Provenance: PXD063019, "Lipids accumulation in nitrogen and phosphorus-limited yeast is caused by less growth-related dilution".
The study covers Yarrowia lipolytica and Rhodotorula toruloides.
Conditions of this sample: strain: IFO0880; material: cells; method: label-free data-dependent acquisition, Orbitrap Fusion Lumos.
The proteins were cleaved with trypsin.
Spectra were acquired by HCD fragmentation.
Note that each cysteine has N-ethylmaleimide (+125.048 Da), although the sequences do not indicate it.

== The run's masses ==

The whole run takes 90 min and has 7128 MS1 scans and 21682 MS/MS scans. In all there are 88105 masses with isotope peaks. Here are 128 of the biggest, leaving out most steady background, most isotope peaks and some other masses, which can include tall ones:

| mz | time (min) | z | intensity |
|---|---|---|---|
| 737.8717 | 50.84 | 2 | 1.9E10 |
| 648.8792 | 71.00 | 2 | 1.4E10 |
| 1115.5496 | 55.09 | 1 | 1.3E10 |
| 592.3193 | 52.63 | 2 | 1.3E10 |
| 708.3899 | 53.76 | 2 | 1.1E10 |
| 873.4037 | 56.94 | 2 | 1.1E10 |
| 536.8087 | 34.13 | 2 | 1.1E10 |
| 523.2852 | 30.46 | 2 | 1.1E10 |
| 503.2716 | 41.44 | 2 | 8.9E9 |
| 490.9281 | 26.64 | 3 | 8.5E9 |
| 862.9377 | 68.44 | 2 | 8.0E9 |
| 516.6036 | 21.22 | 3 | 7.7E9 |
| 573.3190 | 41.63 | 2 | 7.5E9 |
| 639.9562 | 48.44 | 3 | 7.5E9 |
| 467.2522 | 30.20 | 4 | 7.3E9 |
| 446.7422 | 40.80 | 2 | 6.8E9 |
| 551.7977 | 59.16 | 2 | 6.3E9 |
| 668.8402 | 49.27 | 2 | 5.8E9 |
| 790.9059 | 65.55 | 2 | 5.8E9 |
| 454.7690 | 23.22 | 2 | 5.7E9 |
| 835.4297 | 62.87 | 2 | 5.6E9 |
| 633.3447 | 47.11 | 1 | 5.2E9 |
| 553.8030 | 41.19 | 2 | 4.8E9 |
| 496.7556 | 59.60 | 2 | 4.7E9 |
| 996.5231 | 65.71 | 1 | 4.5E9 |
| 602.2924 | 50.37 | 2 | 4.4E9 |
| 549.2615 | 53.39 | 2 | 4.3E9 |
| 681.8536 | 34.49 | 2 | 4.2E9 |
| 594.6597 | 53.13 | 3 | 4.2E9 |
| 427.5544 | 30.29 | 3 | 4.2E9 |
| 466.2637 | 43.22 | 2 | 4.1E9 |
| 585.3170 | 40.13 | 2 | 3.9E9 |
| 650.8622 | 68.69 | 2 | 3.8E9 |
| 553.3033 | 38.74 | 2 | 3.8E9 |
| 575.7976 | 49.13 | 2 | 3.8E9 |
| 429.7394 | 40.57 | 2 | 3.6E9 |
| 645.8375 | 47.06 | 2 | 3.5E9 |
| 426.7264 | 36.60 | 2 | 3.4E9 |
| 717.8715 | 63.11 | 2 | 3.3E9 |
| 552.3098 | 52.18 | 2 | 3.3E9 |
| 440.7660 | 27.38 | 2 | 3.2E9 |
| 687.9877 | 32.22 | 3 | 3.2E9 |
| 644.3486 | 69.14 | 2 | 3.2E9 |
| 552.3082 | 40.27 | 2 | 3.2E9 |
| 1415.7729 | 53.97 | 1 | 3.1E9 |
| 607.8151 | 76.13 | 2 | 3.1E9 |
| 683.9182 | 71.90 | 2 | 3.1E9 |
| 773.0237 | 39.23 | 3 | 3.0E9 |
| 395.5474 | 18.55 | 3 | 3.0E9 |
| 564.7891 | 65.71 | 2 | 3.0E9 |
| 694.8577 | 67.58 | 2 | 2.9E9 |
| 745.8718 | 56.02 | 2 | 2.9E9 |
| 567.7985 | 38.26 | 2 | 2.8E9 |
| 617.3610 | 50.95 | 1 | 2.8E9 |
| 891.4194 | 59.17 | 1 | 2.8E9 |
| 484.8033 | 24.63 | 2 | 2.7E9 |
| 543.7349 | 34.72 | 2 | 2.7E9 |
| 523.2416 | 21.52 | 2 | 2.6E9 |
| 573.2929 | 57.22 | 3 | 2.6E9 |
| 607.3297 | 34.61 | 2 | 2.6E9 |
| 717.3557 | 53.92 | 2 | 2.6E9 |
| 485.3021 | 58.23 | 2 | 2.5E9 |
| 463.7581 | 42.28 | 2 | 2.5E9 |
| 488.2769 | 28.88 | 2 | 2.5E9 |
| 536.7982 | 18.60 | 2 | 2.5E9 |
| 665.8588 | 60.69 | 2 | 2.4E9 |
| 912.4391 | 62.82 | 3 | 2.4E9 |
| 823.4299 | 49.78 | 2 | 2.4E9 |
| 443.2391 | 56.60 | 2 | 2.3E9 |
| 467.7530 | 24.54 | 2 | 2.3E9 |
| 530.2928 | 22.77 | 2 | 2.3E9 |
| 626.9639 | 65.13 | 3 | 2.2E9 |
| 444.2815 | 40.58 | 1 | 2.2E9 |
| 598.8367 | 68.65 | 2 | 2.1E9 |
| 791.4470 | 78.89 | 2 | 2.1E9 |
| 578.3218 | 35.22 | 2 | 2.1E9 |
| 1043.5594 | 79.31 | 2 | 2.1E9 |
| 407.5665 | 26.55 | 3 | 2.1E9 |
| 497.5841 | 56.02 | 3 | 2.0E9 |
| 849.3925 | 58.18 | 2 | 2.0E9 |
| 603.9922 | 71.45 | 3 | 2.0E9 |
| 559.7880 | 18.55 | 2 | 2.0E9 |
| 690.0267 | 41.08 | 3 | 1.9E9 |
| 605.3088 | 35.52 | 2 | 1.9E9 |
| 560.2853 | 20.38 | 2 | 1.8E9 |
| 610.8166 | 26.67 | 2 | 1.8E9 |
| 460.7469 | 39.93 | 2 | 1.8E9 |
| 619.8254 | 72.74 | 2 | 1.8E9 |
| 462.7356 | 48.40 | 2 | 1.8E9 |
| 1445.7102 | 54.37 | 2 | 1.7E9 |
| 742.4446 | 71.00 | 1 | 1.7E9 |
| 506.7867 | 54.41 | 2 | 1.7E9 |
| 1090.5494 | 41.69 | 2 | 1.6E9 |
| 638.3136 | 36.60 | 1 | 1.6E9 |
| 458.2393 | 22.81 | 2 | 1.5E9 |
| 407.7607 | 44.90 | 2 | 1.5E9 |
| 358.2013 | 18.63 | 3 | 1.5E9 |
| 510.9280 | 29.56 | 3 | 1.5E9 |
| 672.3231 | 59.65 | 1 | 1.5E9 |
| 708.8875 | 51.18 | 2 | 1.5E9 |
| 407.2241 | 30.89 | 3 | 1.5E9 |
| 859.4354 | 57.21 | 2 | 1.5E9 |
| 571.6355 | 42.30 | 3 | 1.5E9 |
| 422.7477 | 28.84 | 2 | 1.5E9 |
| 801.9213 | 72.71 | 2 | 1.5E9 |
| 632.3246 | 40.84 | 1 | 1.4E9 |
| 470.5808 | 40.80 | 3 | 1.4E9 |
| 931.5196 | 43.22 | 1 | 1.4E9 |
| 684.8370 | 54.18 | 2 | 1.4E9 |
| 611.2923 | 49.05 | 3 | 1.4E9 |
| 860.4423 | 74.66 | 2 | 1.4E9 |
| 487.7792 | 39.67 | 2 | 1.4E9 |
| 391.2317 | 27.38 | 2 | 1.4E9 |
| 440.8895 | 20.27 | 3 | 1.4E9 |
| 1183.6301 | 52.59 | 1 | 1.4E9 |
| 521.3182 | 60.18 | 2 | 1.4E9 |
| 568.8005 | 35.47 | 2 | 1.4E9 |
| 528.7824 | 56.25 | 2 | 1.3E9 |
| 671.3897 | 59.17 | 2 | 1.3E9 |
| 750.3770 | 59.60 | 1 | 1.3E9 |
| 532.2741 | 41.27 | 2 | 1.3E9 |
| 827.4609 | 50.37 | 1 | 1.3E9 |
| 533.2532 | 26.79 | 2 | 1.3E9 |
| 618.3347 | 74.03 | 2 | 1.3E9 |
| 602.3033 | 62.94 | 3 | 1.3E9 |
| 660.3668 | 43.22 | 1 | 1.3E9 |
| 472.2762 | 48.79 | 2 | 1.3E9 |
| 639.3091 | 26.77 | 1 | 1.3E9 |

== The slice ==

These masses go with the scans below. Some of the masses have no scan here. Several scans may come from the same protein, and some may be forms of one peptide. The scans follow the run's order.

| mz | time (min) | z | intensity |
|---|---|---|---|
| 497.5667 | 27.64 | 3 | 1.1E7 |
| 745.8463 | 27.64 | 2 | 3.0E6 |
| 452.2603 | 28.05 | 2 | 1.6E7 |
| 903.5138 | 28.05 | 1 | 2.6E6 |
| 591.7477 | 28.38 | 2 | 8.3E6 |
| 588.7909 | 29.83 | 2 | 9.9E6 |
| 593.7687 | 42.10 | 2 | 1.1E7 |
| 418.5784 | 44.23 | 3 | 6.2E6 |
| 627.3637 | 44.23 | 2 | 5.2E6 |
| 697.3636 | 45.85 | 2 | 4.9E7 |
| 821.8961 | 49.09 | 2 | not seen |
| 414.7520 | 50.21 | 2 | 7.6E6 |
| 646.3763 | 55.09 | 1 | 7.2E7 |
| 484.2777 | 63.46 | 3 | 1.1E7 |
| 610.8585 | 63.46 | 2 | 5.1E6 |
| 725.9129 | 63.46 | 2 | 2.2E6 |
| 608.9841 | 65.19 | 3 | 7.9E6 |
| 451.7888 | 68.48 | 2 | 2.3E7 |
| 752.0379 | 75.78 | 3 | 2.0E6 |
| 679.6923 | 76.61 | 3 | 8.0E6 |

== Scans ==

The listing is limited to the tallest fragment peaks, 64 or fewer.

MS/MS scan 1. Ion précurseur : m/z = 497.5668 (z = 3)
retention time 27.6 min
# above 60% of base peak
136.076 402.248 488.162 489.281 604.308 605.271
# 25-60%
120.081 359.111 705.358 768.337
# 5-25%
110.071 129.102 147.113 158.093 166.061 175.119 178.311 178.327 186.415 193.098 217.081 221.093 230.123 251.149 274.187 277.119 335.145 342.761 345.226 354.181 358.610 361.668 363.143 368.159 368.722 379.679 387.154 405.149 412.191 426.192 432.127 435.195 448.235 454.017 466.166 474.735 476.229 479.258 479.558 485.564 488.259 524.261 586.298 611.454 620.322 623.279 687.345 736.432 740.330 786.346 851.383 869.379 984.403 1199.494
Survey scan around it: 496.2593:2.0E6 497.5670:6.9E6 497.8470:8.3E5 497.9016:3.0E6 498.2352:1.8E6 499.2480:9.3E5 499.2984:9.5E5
Ions assigned:
mz,ion
175.119,y1
274.187,y2
345.226,y3
402.248,y4
489.281,y5
604.308,y6
705.358,y7
623.279,b6
786.346,b7
158.093,y1-NH3
586.298,y6-H2O
687.345,y7-H2O
363.143,b4-H2O
476.229,b5-H2O
605.271,b6-H2O
768.337,b7-H2O
869.379,b8-H2O
435.195,b8-H2O++
984.403,b9-H2O
1199.494,b12-H2O
217.081,internal TD
110.071,H immonium
136.076,Y immonium
Best match: EGGHLEYTDSGAVR
Confidence: 99%
From: AAA domain (Dynein-related subfamily)-domain containing protein (AAT19DRAFT_9623, A0A2T0A2P8)

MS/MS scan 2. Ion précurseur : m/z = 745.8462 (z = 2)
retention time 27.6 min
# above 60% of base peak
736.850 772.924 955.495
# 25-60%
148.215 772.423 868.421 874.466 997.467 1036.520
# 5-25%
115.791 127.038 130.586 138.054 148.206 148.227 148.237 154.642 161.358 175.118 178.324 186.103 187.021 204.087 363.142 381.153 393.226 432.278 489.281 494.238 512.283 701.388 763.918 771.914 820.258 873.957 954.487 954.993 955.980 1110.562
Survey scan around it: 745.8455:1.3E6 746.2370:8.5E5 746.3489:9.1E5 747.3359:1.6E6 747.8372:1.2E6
Ions assigned:
mz,ion
175.118,y1
489.281,y5
868.421,y8
997.467,y9
381.153,b4
494.238,b5
363.142,b4-H2O
736.850,p-H2O++
Best match: EGGHLEYTDSGAVR
Confidence: 90%
From: AAA domain (Dynein-related subfamily)-domain containing protein (AAT19DRAFT_9623, A0A2T0A2P8)

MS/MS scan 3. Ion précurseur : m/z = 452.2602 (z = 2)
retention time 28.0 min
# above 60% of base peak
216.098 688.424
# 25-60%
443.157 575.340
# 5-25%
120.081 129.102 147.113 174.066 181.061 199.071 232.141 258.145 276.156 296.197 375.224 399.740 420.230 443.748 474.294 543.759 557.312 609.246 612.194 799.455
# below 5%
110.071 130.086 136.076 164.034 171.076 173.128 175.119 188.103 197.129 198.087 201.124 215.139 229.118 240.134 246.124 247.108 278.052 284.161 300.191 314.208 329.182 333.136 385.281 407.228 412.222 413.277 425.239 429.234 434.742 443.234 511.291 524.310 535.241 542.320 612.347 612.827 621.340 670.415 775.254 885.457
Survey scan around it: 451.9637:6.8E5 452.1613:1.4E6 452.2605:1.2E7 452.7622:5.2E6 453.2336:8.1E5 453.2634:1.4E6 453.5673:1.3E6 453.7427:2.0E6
Ions assigned:
mz,ion
147.113,y1
276.156,y2
375.224,y3
474.294,y4
575.340,y5
688.424,y6
216.098,b2
329.182,b3
129.102,y1-H2O
130.086,y1-NH3
258.145,y2-H2O
670.415,y6-H2O
799.455,y7-NH3
399.740,y7-H2O++
198.087,b2-H2O
199.071,b2-NH3
412.222,b4-H2O
511.291,b5-H2O
188.103,a2
443.748,p-NH3++
173.128,internal TV-CO
197.129,internal IT-H2O
201.124,internal TV
215.139,internal IT
229.118,internal VE
296.197,internal ITV-H2O
300.191,internal TVV
314.208,internal ITV
413.277,internal ITVV
429.234,internal TVVE
Best match: SQITVVEK
Confidence: 98%
From: PH domain-containing protein (AAT19DRAFT_10204, A0A2T0A013)

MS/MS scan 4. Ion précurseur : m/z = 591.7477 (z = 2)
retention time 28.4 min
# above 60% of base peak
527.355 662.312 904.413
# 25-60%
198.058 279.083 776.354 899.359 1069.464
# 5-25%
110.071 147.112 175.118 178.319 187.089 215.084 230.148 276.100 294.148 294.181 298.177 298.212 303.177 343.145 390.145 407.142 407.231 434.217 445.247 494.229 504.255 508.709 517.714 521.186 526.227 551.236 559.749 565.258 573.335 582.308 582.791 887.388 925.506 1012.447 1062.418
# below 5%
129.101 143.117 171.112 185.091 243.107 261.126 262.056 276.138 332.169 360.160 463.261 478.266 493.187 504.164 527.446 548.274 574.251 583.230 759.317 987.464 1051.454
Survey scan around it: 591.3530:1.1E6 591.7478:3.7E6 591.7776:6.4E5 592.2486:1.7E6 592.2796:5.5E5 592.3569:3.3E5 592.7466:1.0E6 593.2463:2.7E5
Ions assigned:
mz,ion
175.118,y1
303.177,y2
434.217,y3
565.258,y4
662.312,y5
776.354,y6
904.413,y7
1051.454,y8
526.227,y8++
279.083,b2
407.142,b3
521.186,b4
887.388,y7-NH3
494.229,y8-CH4SO++
517.714,y8-NH3++
215.084,b2-CH4SO
343.145,b3-CH4SO
504.164,b4-NH3
493.187,a4
559.749,p-CH4SO++
583.230,p-NH3++
243.107,internal QN
276.100,internal M(ox)Q
390.145,internal M(ox)QN
Best match: MM(ox)QNPMMQR
Confidence: 98%
From: BY PROTMAP: gi|472581914|gb|EMS19622.1| tetratricopeptide repeat containing protein [Rhodosporidium toruloides NP11] gi|647394959|emb|CDR36195.1| RHTO0S01e16336g1_1 [Rhodosporidium toruloides] (FGENESH: predicted gene_1.747, A0A0K3CCJ5)

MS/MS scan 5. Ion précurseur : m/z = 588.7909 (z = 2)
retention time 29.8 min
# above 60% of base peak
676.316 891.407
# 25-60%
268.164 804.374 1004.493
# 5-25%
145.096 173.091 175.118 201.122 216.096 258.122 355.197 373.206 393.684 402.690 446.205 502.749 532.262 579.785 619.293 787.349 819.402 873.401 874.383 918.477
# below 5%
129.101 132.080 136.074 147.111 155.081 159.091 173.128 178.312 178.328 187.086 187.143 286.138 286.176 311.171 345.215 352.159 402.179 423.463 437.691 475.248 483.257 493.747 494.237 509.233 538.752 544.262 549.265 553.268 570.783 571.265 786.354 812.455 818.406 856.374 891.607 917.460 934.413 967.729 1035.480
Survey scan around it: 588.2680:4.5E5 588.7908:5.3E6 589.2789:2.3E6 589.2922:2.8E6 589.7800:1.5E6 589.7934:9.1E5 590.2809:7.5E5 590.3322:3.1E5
Ions assigned:
mz,ion
175.118,y1
475.248,y4
532.262,y5
619.293,y6
676.316,y7
804.374,y8
402.690,y8++
891.407,y9
446.205,y9++
1004.493,y10
502.749,y10++
553.268,y11++
173.091,b2
286.176,b3
373.206,b4
786.354,y8-H2O
787.349,y8-NH3
393.684,y8-H2O++
873.401,y9-H2O
874.383,y9-NH3
437.691,y9-NH3++
493.747,y10-H2O++
494.237,y10-NH3++
544.262,y11-H2O++
155.081,b2-H2O
268.164,b3-H2O
355.197,b4-H2O
483.257,b5-H2O
145.096,a2
345.215,a4
579.785,p-H2O++
173.128,internal LS-CO
201.122,internal LS
216.096,internal SQ
159.091,W immonium
Best match: ATLSQGSGGGWR
Confidence: 99%
From: BY PROTMAP: gi|472585224|gb|EMS22790.1| START-like domain protein [Rhodosporidium toruloides NP11] gi|647400007|emb|CDR45070.1| RHTO0S10e04786g1_1 [Rhodosporidium toruloides] (FGENESH: predicted gene_6.209, A0A0K3CJS5)

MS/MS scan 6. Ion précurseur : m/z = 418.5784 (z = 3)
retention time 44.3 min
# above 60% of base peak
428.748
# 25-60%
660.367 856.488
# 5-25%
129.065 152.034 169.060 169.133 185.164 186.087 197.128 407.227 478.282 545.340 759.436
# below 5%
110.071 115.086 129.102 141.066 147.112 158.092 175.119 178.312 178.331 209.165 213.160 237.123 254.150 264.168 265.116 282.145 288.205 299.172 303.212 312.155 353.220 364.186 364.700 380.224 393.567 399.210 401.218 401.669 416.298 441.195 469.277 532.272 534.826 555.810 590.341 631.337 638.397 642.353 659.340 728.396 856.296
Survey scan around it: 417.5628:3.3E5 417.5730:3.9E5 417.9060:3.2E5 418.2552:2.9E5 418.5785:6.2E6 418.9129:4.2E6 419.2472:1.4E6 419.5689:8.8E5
Ions assigned:
mz,ion
147.112,y1
303.212,y2
416.298,y3
545.340,y4
660.367,y5
759.436,y6
380.224,y6++
856.488,y7
428.748,y7++
478.282,y8++
534.826,y9++
186.087,b2
299.172,b3
129.102,y1-H2O
264.168,y4-H2O++
642.353,y5-H2O
469.277,y8-H2O++
590.341,y10-NH3++
169.060,b2-NH3
282.145,b3-NH3
158.092,a2
169.133,internal VP-CO
185.164,internal IV-CO
197.128,internal VP
213.160,internal IV
312.155,internal PVD
441.195,internal PVDE
Best match: GQIVPVDELRK
Confidence: 99%
From: AAA domain (Dynein-related subfamily)-domain containing protein (AAT19DRAFT_9623, A0A2T0A2P8)

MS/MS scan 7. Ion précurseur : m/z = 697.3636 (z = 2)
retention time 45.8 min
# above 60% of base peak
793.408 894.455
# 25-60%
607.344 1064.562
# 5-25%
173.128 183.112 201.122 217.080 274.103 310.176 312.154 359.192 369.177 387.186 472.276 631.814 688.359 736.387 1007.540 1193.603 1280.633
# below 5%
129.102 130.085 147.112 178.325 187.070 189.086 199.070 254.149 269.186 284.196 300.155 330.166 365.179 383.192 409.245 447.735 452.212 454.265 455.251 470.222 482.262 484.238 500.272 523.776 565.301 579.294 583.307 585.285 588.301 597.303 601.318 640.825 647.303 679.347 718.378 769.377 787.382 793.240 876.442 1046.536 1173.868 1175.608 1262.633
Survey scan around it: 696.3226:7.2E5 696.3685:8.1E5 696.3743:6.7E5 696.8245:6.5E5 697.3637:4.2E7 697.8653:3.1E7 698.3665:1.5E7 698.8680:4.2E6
Ions assigned:
mz,ion
147.112,y1
310.176,y2
409.245,y3
607.344,y5
736.387,y6
793.408,y7
894.455,y8
447.735,y8++
1007.540,y9
1064.562,y10
1193.603,y11
597.303,y11++
1280.633,y12
640.825,y12++
201.122,b2
330.166,b3
387.186,b4
500.272,b5
601.318,b6
787.382,b8
129.102,y1-H2O
130.085,y1-NH3
718.378,y6-H2O
876.442,y8-H2O
523.776,y10-H2O++
588.301,y11-H2O++
1262.633,y12-H2O
631.814,y12-H2O++
183.112,b2-H2O
312.154,b3-H2O
369.177,b4-H2O
482.262,b5-H2O
583.307,b6-H2O
769.377,b8-H2O
173.128,a2
359.192,a4
472.276,a5
688.359,p-H2O++
187.070,internal EG
189.086,internal SE-CO
199.070,internal SE-H2O
217.080,internal SE
274.103,internal SEG
300.155,internal EGL
Best match: LSEGLTGEPTVYK
Confidence: 99%
From: AAA domain (Dynein-related subfamily)-domain containing protein (AAT19DRAFT_9623, A0A2T0A2P8)

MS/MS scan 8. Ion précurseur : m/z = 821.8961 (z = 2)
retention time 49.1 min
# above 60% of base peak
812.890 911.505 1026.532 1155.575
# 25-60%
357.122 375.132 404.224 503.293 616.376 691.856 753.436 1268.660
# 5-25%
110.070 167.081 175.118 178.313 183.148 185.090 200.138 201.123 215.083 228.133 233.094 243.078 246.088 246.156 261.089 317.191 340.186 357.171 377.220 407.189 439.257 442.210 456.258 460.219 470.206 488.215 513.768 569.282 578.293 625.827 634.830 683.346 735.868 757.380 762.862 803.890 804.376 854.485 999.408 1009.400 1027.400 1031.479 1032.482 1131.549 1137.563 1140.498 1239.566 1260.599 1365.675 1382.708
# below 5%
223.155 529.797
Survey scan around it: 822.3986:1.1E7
Ions assigned:
mz,ion
175.118,y1
246.156,y2
317.191,y3
404.224,y4
503.293,y5
616.376,y6
753.436,y7
377.220,y7++
854.485,y8
911.505,y9
456.258,y9++
1026.532,y10
513.768,y10++
1155.575,y11
578.293,y11++
1268.660,y12
634.830,y12++
1382.708,y13
691.856,y13++
757.380,y14++
261.089,b2
375.132,b3
488.215,b4
1140.498,b10
1239.566,b11
1137.563,y11-H2O
569.282,y11-H2O++
625.827,y12-H2O++
1365.675,y13-NH3
683.346,y13-NH3++
243.078,b2-H2O
357.122,b3-H2O
470.206,b4-H2O
1009.400,b9-H2O
233.094,a2
460.219,a4
812.890,p-H2O++
200.138,internal NL-CO
228.133,internal NL
246.088,internal MN
110.070,H immonium
Best match: EMNLEDGTHIVSAAR
Confidence: 99%
From: AAA domain (Dynein-related subfamily)-domain containing protein (AAT19DRAFT_9623, A0A2T0A2P8)

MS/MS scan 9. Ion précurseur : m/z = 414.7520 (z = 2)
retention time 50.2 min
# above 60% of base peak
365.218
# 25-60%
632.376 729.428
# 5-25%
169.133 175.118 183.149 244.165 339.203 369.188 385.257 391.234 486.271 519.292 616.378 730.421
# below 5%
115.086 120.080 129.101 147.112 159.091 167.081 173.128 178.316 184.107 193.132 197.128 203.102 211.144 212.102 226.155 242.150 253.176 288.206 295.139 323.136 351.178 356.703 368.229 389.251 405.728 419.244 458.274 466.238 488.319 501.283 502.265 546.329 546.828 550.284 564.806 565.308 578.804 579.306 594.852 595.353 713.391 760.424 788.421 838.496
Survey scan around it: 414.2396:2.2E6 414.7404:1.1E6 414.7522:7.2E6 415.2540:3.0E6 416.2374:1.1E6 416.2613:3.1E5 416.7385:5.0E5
Ions assigned:
mz,ion
147.112,y1
244.165,y2
391.234,y3
519.292,y4
632.376,y5
729.428,y6
365.218,y6++
197.128,b2
129.101,y1-H2O
226.155,y2-H2O
501.283,y4-H2O
502.265,y4-NH3
356.703,y6-NH3++
169.133,a2
183.149,internal PL-CO
211.144,internal PL
242.150,internal LQ
339.203,internal PLQ
486.271,internal PLQF
120.080,F immonium
Best match: VPLQFPK
Confidence: 95%
From: RHTO0S17e00782g1_1 (RHTO0S_17e00782g, A0A061BED6)

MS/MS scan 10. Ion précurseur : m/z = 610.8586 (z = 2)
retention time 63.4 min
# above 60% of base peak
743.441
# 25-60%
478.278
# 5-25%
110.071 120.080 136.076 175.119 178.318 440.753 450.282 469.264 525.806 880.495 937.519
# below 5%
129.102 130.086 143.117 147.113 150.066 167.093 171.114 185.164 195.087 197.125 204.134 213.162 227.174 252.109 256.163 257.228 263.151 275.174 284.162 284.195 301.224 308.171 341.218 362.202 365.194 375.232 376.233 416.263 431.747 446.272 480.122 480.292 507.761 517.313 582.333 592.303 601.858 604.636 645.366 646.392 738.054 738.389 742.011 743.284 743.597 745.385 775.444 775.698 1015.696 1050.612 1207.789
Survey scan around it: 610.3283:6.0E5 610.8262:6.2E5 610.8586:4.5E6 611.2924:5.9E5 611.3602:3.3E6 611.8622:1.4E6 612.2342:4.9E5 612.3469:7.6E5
Ions assigned:
mz,ion
175.119,y1
375.232,y3
446.272,y4
646.392,y6
743.441,y7
880.495,y8
440.753,y8++
937.519,y9
469.264,y9++
1050.612,y10
525.806,y10++
171.114,b2
284.195,b3
341.218,b4
478.278,b5
775.444,b8
431.747,y8-H2O++
143.117,a2
450.282,a5
601.858,p-H2O++
167.093,internal GH-CO
195.087,internal GH
227.174,internal LL
308.171,internal LGH
110.071,H immonium
Best match: GLLGHPSIASLR
Confidence: 99%
From: 5'-deoxynucleotidase (FGENESH: predicted gene_9.340, A0A0K3CJM1)

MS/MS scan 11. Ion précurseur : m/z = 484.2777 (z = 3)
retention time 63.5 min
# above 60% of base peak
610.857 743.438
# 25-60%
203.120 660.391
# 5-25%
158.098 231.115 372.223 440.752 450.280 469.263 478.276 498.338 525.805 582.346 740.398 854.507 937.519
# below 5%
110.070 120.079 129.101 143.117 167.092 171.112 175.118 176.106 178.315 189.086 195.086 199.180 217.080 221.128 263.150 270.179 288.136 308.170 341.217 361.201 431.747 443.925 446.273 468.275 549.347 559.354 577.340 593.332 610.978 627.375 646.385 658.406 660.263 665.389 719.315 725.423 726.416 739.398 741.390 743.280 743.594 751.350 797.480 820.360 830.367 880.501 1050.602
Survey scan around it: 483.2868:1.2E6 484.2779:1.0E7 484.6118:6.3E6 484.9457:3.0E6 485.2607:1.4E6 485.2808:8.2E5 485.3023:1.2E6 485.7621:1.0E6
Relative to scan 10, the neutral mass is about 230.11 Da heavier. The two peak together, so the shorter may have broken off the longer in the ion source. The peaks in common include scan 10's y6, y7, y8, y8++, y9, y9++, y10 and y10++.
Ions assigned:
mz,ion
175.118,y1
446.273,y4
559.354,y5
646.385,y6
743.438,y7
372.223,y7++
880.501,y8
440.752,y8++
937.519,y9
469.263,y9++
1050.602,y10
525.805,y10++
582.346,y11++
610.857,y12++
660.391,y13++
231.115,b2
288.136,b3
725.423,y7-H2O
726.416,y7-NH3
431.747,y8-H2O++
203.120,a2
478.276,p-H2O+++
143.117,internal GL-CO
167.092,internal GH-CO
171.112,internal GL
195.086,internal GH
270.179,internal VGL
308.170,internal LGH
341.217,internal GLLG
110.070,H immonium
Best match: MVGLLGHPSIASLR
Confidence: 99%
From: 5'-deoxynucleotidase (FGENESH: predicted gene_9.340, A0A0K3CJM1)

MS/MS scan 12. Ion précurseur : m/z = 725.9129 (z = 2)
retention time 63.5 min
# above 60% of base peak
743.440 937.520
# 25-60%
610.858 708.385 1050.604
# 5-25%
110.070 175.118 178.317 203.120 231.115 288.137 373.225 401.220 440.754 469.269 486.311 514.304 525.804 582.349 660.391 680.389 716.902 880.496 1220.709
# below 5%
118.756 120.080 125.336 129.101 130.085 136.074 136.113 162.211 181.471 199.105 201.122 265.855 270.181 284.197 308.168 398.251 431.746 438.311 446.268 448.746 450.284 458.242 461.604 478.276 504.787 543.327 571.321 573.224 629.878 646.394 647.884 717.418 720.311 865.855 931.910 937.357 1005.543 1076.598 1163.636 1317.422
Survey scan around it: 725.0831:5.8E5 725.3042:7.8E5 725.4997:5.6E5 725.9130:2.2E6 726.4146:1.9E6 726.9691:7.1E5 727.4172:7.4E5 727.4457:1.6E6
Same neutral mass as scan 11, at another charge and at about the same time. Shared peaks include scan 11's y8++, y9, y9++, y10, y10++, y11++, y12++ and y13++.
Ions assigned:
mz,ion
175.118,y1
446.268,y4
646.394,y6
743.440,y7
880.496,y8
440.754,y8++
937.520,y9
469.269,y9++
1050.604,y10
525.804,y10++
582.349,y11++
1220.709,y12
610.858,y12++
660.391,y13++
231.115,b2
288.137,b3
401.220,b4
514.304,b5
571.321,b6
708.385,b7
1005.543,b10
1076.598,b11
1163.636,b12
431.746,y8-H2O++
203.120,a2
373.225,a4
486.311,a5
680.389,a7
716.902,p-H2O++
201.122,internal SI
270.181,internal VGL
284.197,internal GLL
110.070,H immonium
Best match: MVGLLGHPSIASLR
Confidence: 99%
From: 5'-deoxynucleotidase (FGENESH: predicted gene_9.340, A0A0K3CJM1)

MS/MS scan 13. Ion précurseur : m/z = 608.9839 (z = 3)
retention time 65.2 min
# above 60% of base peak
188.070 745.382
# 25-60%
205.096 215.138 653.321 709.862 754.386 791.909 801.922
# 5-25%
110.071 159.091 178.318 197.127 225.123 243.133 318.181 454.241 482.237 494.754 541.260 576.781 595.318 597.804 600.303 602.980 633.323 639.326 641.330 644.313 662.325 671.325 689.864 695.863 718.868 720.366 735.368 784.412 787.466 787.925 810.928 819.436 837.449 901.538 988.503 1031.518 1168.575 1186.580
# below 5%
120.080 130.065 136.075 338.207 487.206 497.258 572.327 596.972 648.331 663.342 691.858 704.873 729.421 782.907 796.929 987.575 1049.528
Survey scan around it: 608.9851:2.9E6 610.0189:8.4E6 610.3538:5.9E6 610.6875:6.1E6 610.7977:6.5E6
Ions assigned:
mz,ion
205.096,y1
318.181,y2
988.503,y8
494.754,y8++
641.330,y11++
691.858,y12++
735.368,y13++
791.909,y14++
243.133,b2
837.449,b8
1049.528,b10
1186.580,b11
662.325,b12++
718.868,b13++
754.386,b14++
810.928,b15++
782.907,y14-H2O++
225.123,b2-H2O
338.207,b3-H2O
663.342,b6-H2O
720.366,b7-H2O
819.436,b8-H2O
1031.518,b10-H2O
1168.575,b11-H2O
653.321,b12-H2O++
709.862,b13-H2O++
745.382,b14-H2O++
801.922,b15-H2O++
215.138,a2
602.980,p-H2O+++
197.127,internal VP
487.206,internal PDHH
671.325,internal PDHHIA
110.071,H immonium
159.091,W immonium
Best match: ELLSTHGVPDHHIALW
Confidence: 99%
From: WD40-repeat-containing domain protein (FGENESH: predicted gene_12.160, A0A0K3CKE5)

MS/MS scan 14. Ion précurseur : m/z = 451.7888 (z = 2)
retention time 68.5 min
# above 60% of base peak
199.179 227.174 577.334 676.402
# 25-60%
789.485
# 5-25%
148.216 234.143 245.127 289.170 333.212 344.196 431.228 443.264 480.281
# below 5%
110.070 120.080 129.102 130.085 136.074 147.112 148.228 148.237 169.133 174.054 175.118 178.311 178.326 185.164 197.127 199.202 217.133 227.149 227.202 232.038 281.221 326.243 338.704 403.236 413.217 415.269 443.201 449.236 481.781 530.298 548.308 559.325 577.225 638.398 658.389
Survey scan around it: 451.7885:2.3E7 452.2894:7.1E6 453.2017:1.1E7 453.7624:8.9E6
Ions assigned:
mz,ion
147.112,y1
234.143,y2
333.212,y3
480.281,y4
577.334,y5
289.170,y5++
676.402,y6
338.704,y6++
789.485,y7
227.174,b2
326.243,b3
129.102,y1-H2O
130.085,y1-NH3
559.325,y5-H2O
658.389,y6-H2O
199.179,a2
169.133,internal VP-CO
197.127,internal VP
217.133,internal PF-CO
245.127,internal PF
344.196,internal VPF
431.228,internal PFVS
443.264,internal VPFV
120.080,F immonium
Best match: ILVPFVSK
Confidence: 99%
From: 5'-deoxynucleotidase (FGENESH: predicted gene_9.340, A0A0K3CJM1)

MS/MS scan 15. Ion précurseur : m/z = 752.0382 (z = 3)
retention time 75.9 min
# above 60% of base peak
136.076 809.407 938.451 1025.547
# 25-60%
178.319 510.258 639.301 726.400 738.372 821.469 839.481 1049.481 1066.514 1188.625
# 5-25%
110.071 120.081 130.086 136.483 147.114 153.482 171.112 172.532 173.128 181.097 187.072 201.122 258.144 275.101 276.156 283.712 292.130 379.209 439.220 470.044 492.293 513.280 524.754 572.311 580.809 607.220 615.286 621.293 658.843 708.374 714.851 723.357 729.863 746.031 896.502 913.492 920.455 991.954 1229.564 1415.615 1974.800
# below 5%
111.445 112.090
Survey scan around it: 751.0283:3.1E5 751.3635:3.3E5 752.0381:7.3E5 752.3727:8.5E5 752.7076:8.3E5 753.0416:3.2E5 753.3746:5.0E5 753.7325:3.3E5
Ions assigned:
mz,ion
147.114,y1
276.156,y2
439.220,y3
510.258,y4
639.301,y5
738.372,y6
809.407,y7
938.451,y8
1066.514,y9
1229.564,y10
615.286,y10++
1415.615,y12
171.112,b2
379.209,b4
492.293,b5
726.400,b7
839.481,b8
896.502,b9
1025.547,b10
513.280,b10++
1188.625,b11
658.843,b12++
723.357,b13++
130.086,y1-NH3
258.144,y2-H2O
621.293,y5-H2O
1049.481,y9-NH3
524.754,y9-H2O++
708.374,b7-H2O
821.469,b8-H2O
714.851,b13-NH3++
746.031,p-H2O+++
173.128,internal SI-CO
187.072,internal GE
201.122,internal SI
292.130,internal YQ
110.071,H immonium
120.081,F immonium
136.076,Y immonium
Best match: LGHALFSIGEYQEAVEAYEK
Confidence: 99%
From: BY PROTMAP: gi|472581914|gb|EMS19622.1| tetratricopeptide repeat containing protein [Rhodosporidium toruloides NP11] gi|647394959|emb|CDR36195.1| RHTO0S01e16336g1_1 [Rhodosporidium toruloides] (FGENESH: predicted gene_1.747, A0A0K3CCJ5)

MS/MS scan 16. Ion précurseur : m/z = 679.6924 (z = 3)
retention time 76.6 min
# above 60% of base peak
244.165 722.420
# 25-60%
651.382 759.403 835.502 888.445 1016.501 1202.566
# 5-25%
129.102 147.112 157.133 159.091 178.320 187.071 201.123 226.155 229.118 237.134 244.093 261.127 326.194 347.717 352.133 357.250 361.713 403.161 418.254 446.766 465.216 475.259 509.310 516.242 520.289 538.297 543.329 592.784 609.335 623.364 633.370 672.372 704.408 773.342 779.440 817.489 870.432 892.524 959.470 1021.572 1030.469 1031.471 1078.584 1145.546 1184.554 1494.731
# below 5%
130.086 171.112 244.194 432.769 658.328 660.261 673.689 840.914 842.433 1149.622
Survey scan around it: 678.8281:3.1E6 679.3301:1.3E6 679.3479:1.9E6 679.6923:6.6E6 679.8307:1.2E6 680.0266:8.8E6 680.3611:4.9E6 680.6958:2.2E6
Ions assigned:
mz,ion
147.112,y1
244.165,y2
357.250,y3
543.329,y4
672.372,y5
759.403,y6
888.445,y7
1016.501,y9
1145.546,y10
1202.566,y11
658.328,y12++
237.134,b2
538.297,b5
651.382,b6
326.194,b6++
722.420,b7
361.713,b7++
835.502,b8
418.254,b8++
892.524,b9
446.766,b9++
1021.572,b10
1078.584,b11
1149.622,b12
1494.731,b15
840.914,b16++
129.102,y1-H2O
130.086,y1-NH3
226.155,y2-H2O
870.432,y7-H2O
1184.554,y11-H2O
592.784,y11-H2O++
520.289,b5-H2O
633.370,b6-H2O
704.408,b7-H2O
817.489,b8-H2O
673.689,p-H2O+++
171.112,internal IG
187.071,internal GE
201.123,internal SL
244.093,internal GEG
403.161,internal SEW
516.242,internal SEWL
159.091,W immonium
Best match: VHTSLIAIGEGAESEWLPK
Confidence: 98%
From: AAA domain (Dynein-related subfamily)-domain containing protein (AAT19DRAFT_9623, A0A2T0A2P8)

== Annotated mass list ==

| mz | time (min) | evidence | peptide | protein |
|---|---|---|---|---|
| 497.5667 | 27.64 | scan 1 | EGGHLEYTDSGAVR | AAA domain (Dynein-related subfamily)-domain containing protein (A0A2T0A2P8) |
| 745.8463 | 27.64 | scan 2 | EGGHLEYTDSGAVR | AAA domain (Dynein-related subfamily)-domain containing protein (A0A2T0A2P8) |
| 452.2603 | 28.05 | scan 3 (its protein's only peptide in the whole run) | SQITVVEK | PH domain-containing protein (A0A2T0A013) (rests on one peptide) |
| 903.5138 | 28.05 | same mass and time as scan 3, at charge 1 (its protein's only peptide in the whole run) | SQITVVEK | PH domain-containing protein (A0A2T0A013) (rests on one peptide) |
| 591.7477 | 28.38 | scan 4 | MM(ox)QNPMMQR | BY PROTMAP: gi|472581914|gb|EMS19622.1| tetratricopeptide repeat containing protein [Rhodosporidium toruloides NP11] gi|647394959|emb|CDR36195.1| RHTO0S01e16336g1_1 [Rhodosporidium toruloides] (A0A0K3CCJ5) |
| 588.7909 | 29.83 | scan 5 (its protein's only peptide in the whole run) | ATLSQGSGGGWR | BY PROTMAP: gi|472585224|gb|EMS22790.1| START-like domain protein [Rhodosporidium toruloides NP11] gi|647400007|emb|CDR45070.1| RHTO0S10e04786g1_1 [Rhodosporidium toruloides] (A0A0K3CJS5) (rests on one peptide) |
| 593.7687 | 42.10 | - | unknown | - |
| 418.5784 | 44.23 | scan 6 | GQIVPVDELRK | AAA domain (Dynein-related subfamily)-domain containing protein (A0A2T0A2P8) |
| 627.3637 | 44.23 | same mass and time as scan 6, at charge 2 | GQIVPVDELRK | AAA domain (Dynein-related subfamily)-domain containing protein (A0A2T0A2P8) |
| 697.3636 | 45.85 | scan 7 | LSEGLTGEPTVYK | AAA domain (Dynein-related subfamily)-domain containing protein (A0A2T0A2P8) |
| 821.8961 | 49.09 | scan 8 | EMNLEDGTHIVSAAR | AAA domain (Dynein-related subfamily)-domain containing protein (A0A2T0A2P8) |
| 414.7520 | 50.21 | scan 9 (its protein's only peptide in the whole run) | VPLQFPK | RHTO0S17e00782g1_1 (A0A061BED6) (rests on one peptide) |
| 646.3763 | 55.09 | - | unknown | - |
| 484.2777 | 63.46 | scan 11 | MVGLLGHPSIASLR | 5'-deoxynucleotidase (A0A0K3CJM1) |
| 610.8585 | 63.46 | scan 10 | GLLGHPSIASLR | 5'-deoxynucleotidase (A0A0K3CJM1) |
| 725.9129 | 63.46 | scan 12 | MVGLLGHPSIASLR | 5'-deoxynucleotidase (A0A0K3CJM1) |
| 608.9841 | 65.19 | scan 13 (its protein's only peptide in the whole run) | ELLSTHGVPDHHIALW | WD40-repeat-containing domain protein (A0A0K3CKE5) (rests on one peptide) |
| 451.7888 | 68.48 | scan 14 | ILVPFVSK | 5'-deoxynucleotidase (A0A0K3CJM1) |
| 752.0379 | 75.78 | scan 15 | LGHALFSIGEYQEAVEAYEK | BY PROTMAP: gi|472581914|gb|EMS19622.1| tetratricopeptide repeat containing protein [Rhodosporidium toruloides NP11] gi|647394959|emb|CDR36195.1| RHTO0S01e16336g1_1 [Rhodosporidium toruloides] (A0A0K3CCJ5) |
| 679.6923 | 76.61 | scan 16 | VHTSLIAIGEGAESEWLPK | AAA domain (Dynein-related subfamily)-domain containing protein (A0A2T0A2P8) |

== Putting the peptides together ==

- Scans 1, 2, 6, 7, 8 and 16: 5 peptides of AAA domain (Dynein-related subfamily)-domain containing protein (AAT19DRAFT_9623, A0A2T0A2P8). These scans cover residues 145-158, 190-204, 1084-1094, 1245-1257 and 1418-1436 of its 1467 residues.
- Scans 4 and 15: 2 peptides of BY PROTMAP: gi|472581914|gb|EMS19622.1| tetratricopeptide repeat containing protein [Rhodosporidium toruloides NP11] gi|647394959|emb|CDR36195.1| RHTO0S01e16336g1_1 [Rhodosporidium toruloides] (FGENESH: predicted gene_1.747, A0A0K3CCJ5). These scans cover residues 167-186 and 281-289 of its 345 residues.
- Scans 10, 11, 12 and 14: 3 peptides of 5'-deoxynucleotidase (FGENESH: predicted gene_9.340, A0A0K3CJM1). These scans cover residues 146-159 and 1486-1493 of its 1681 residues.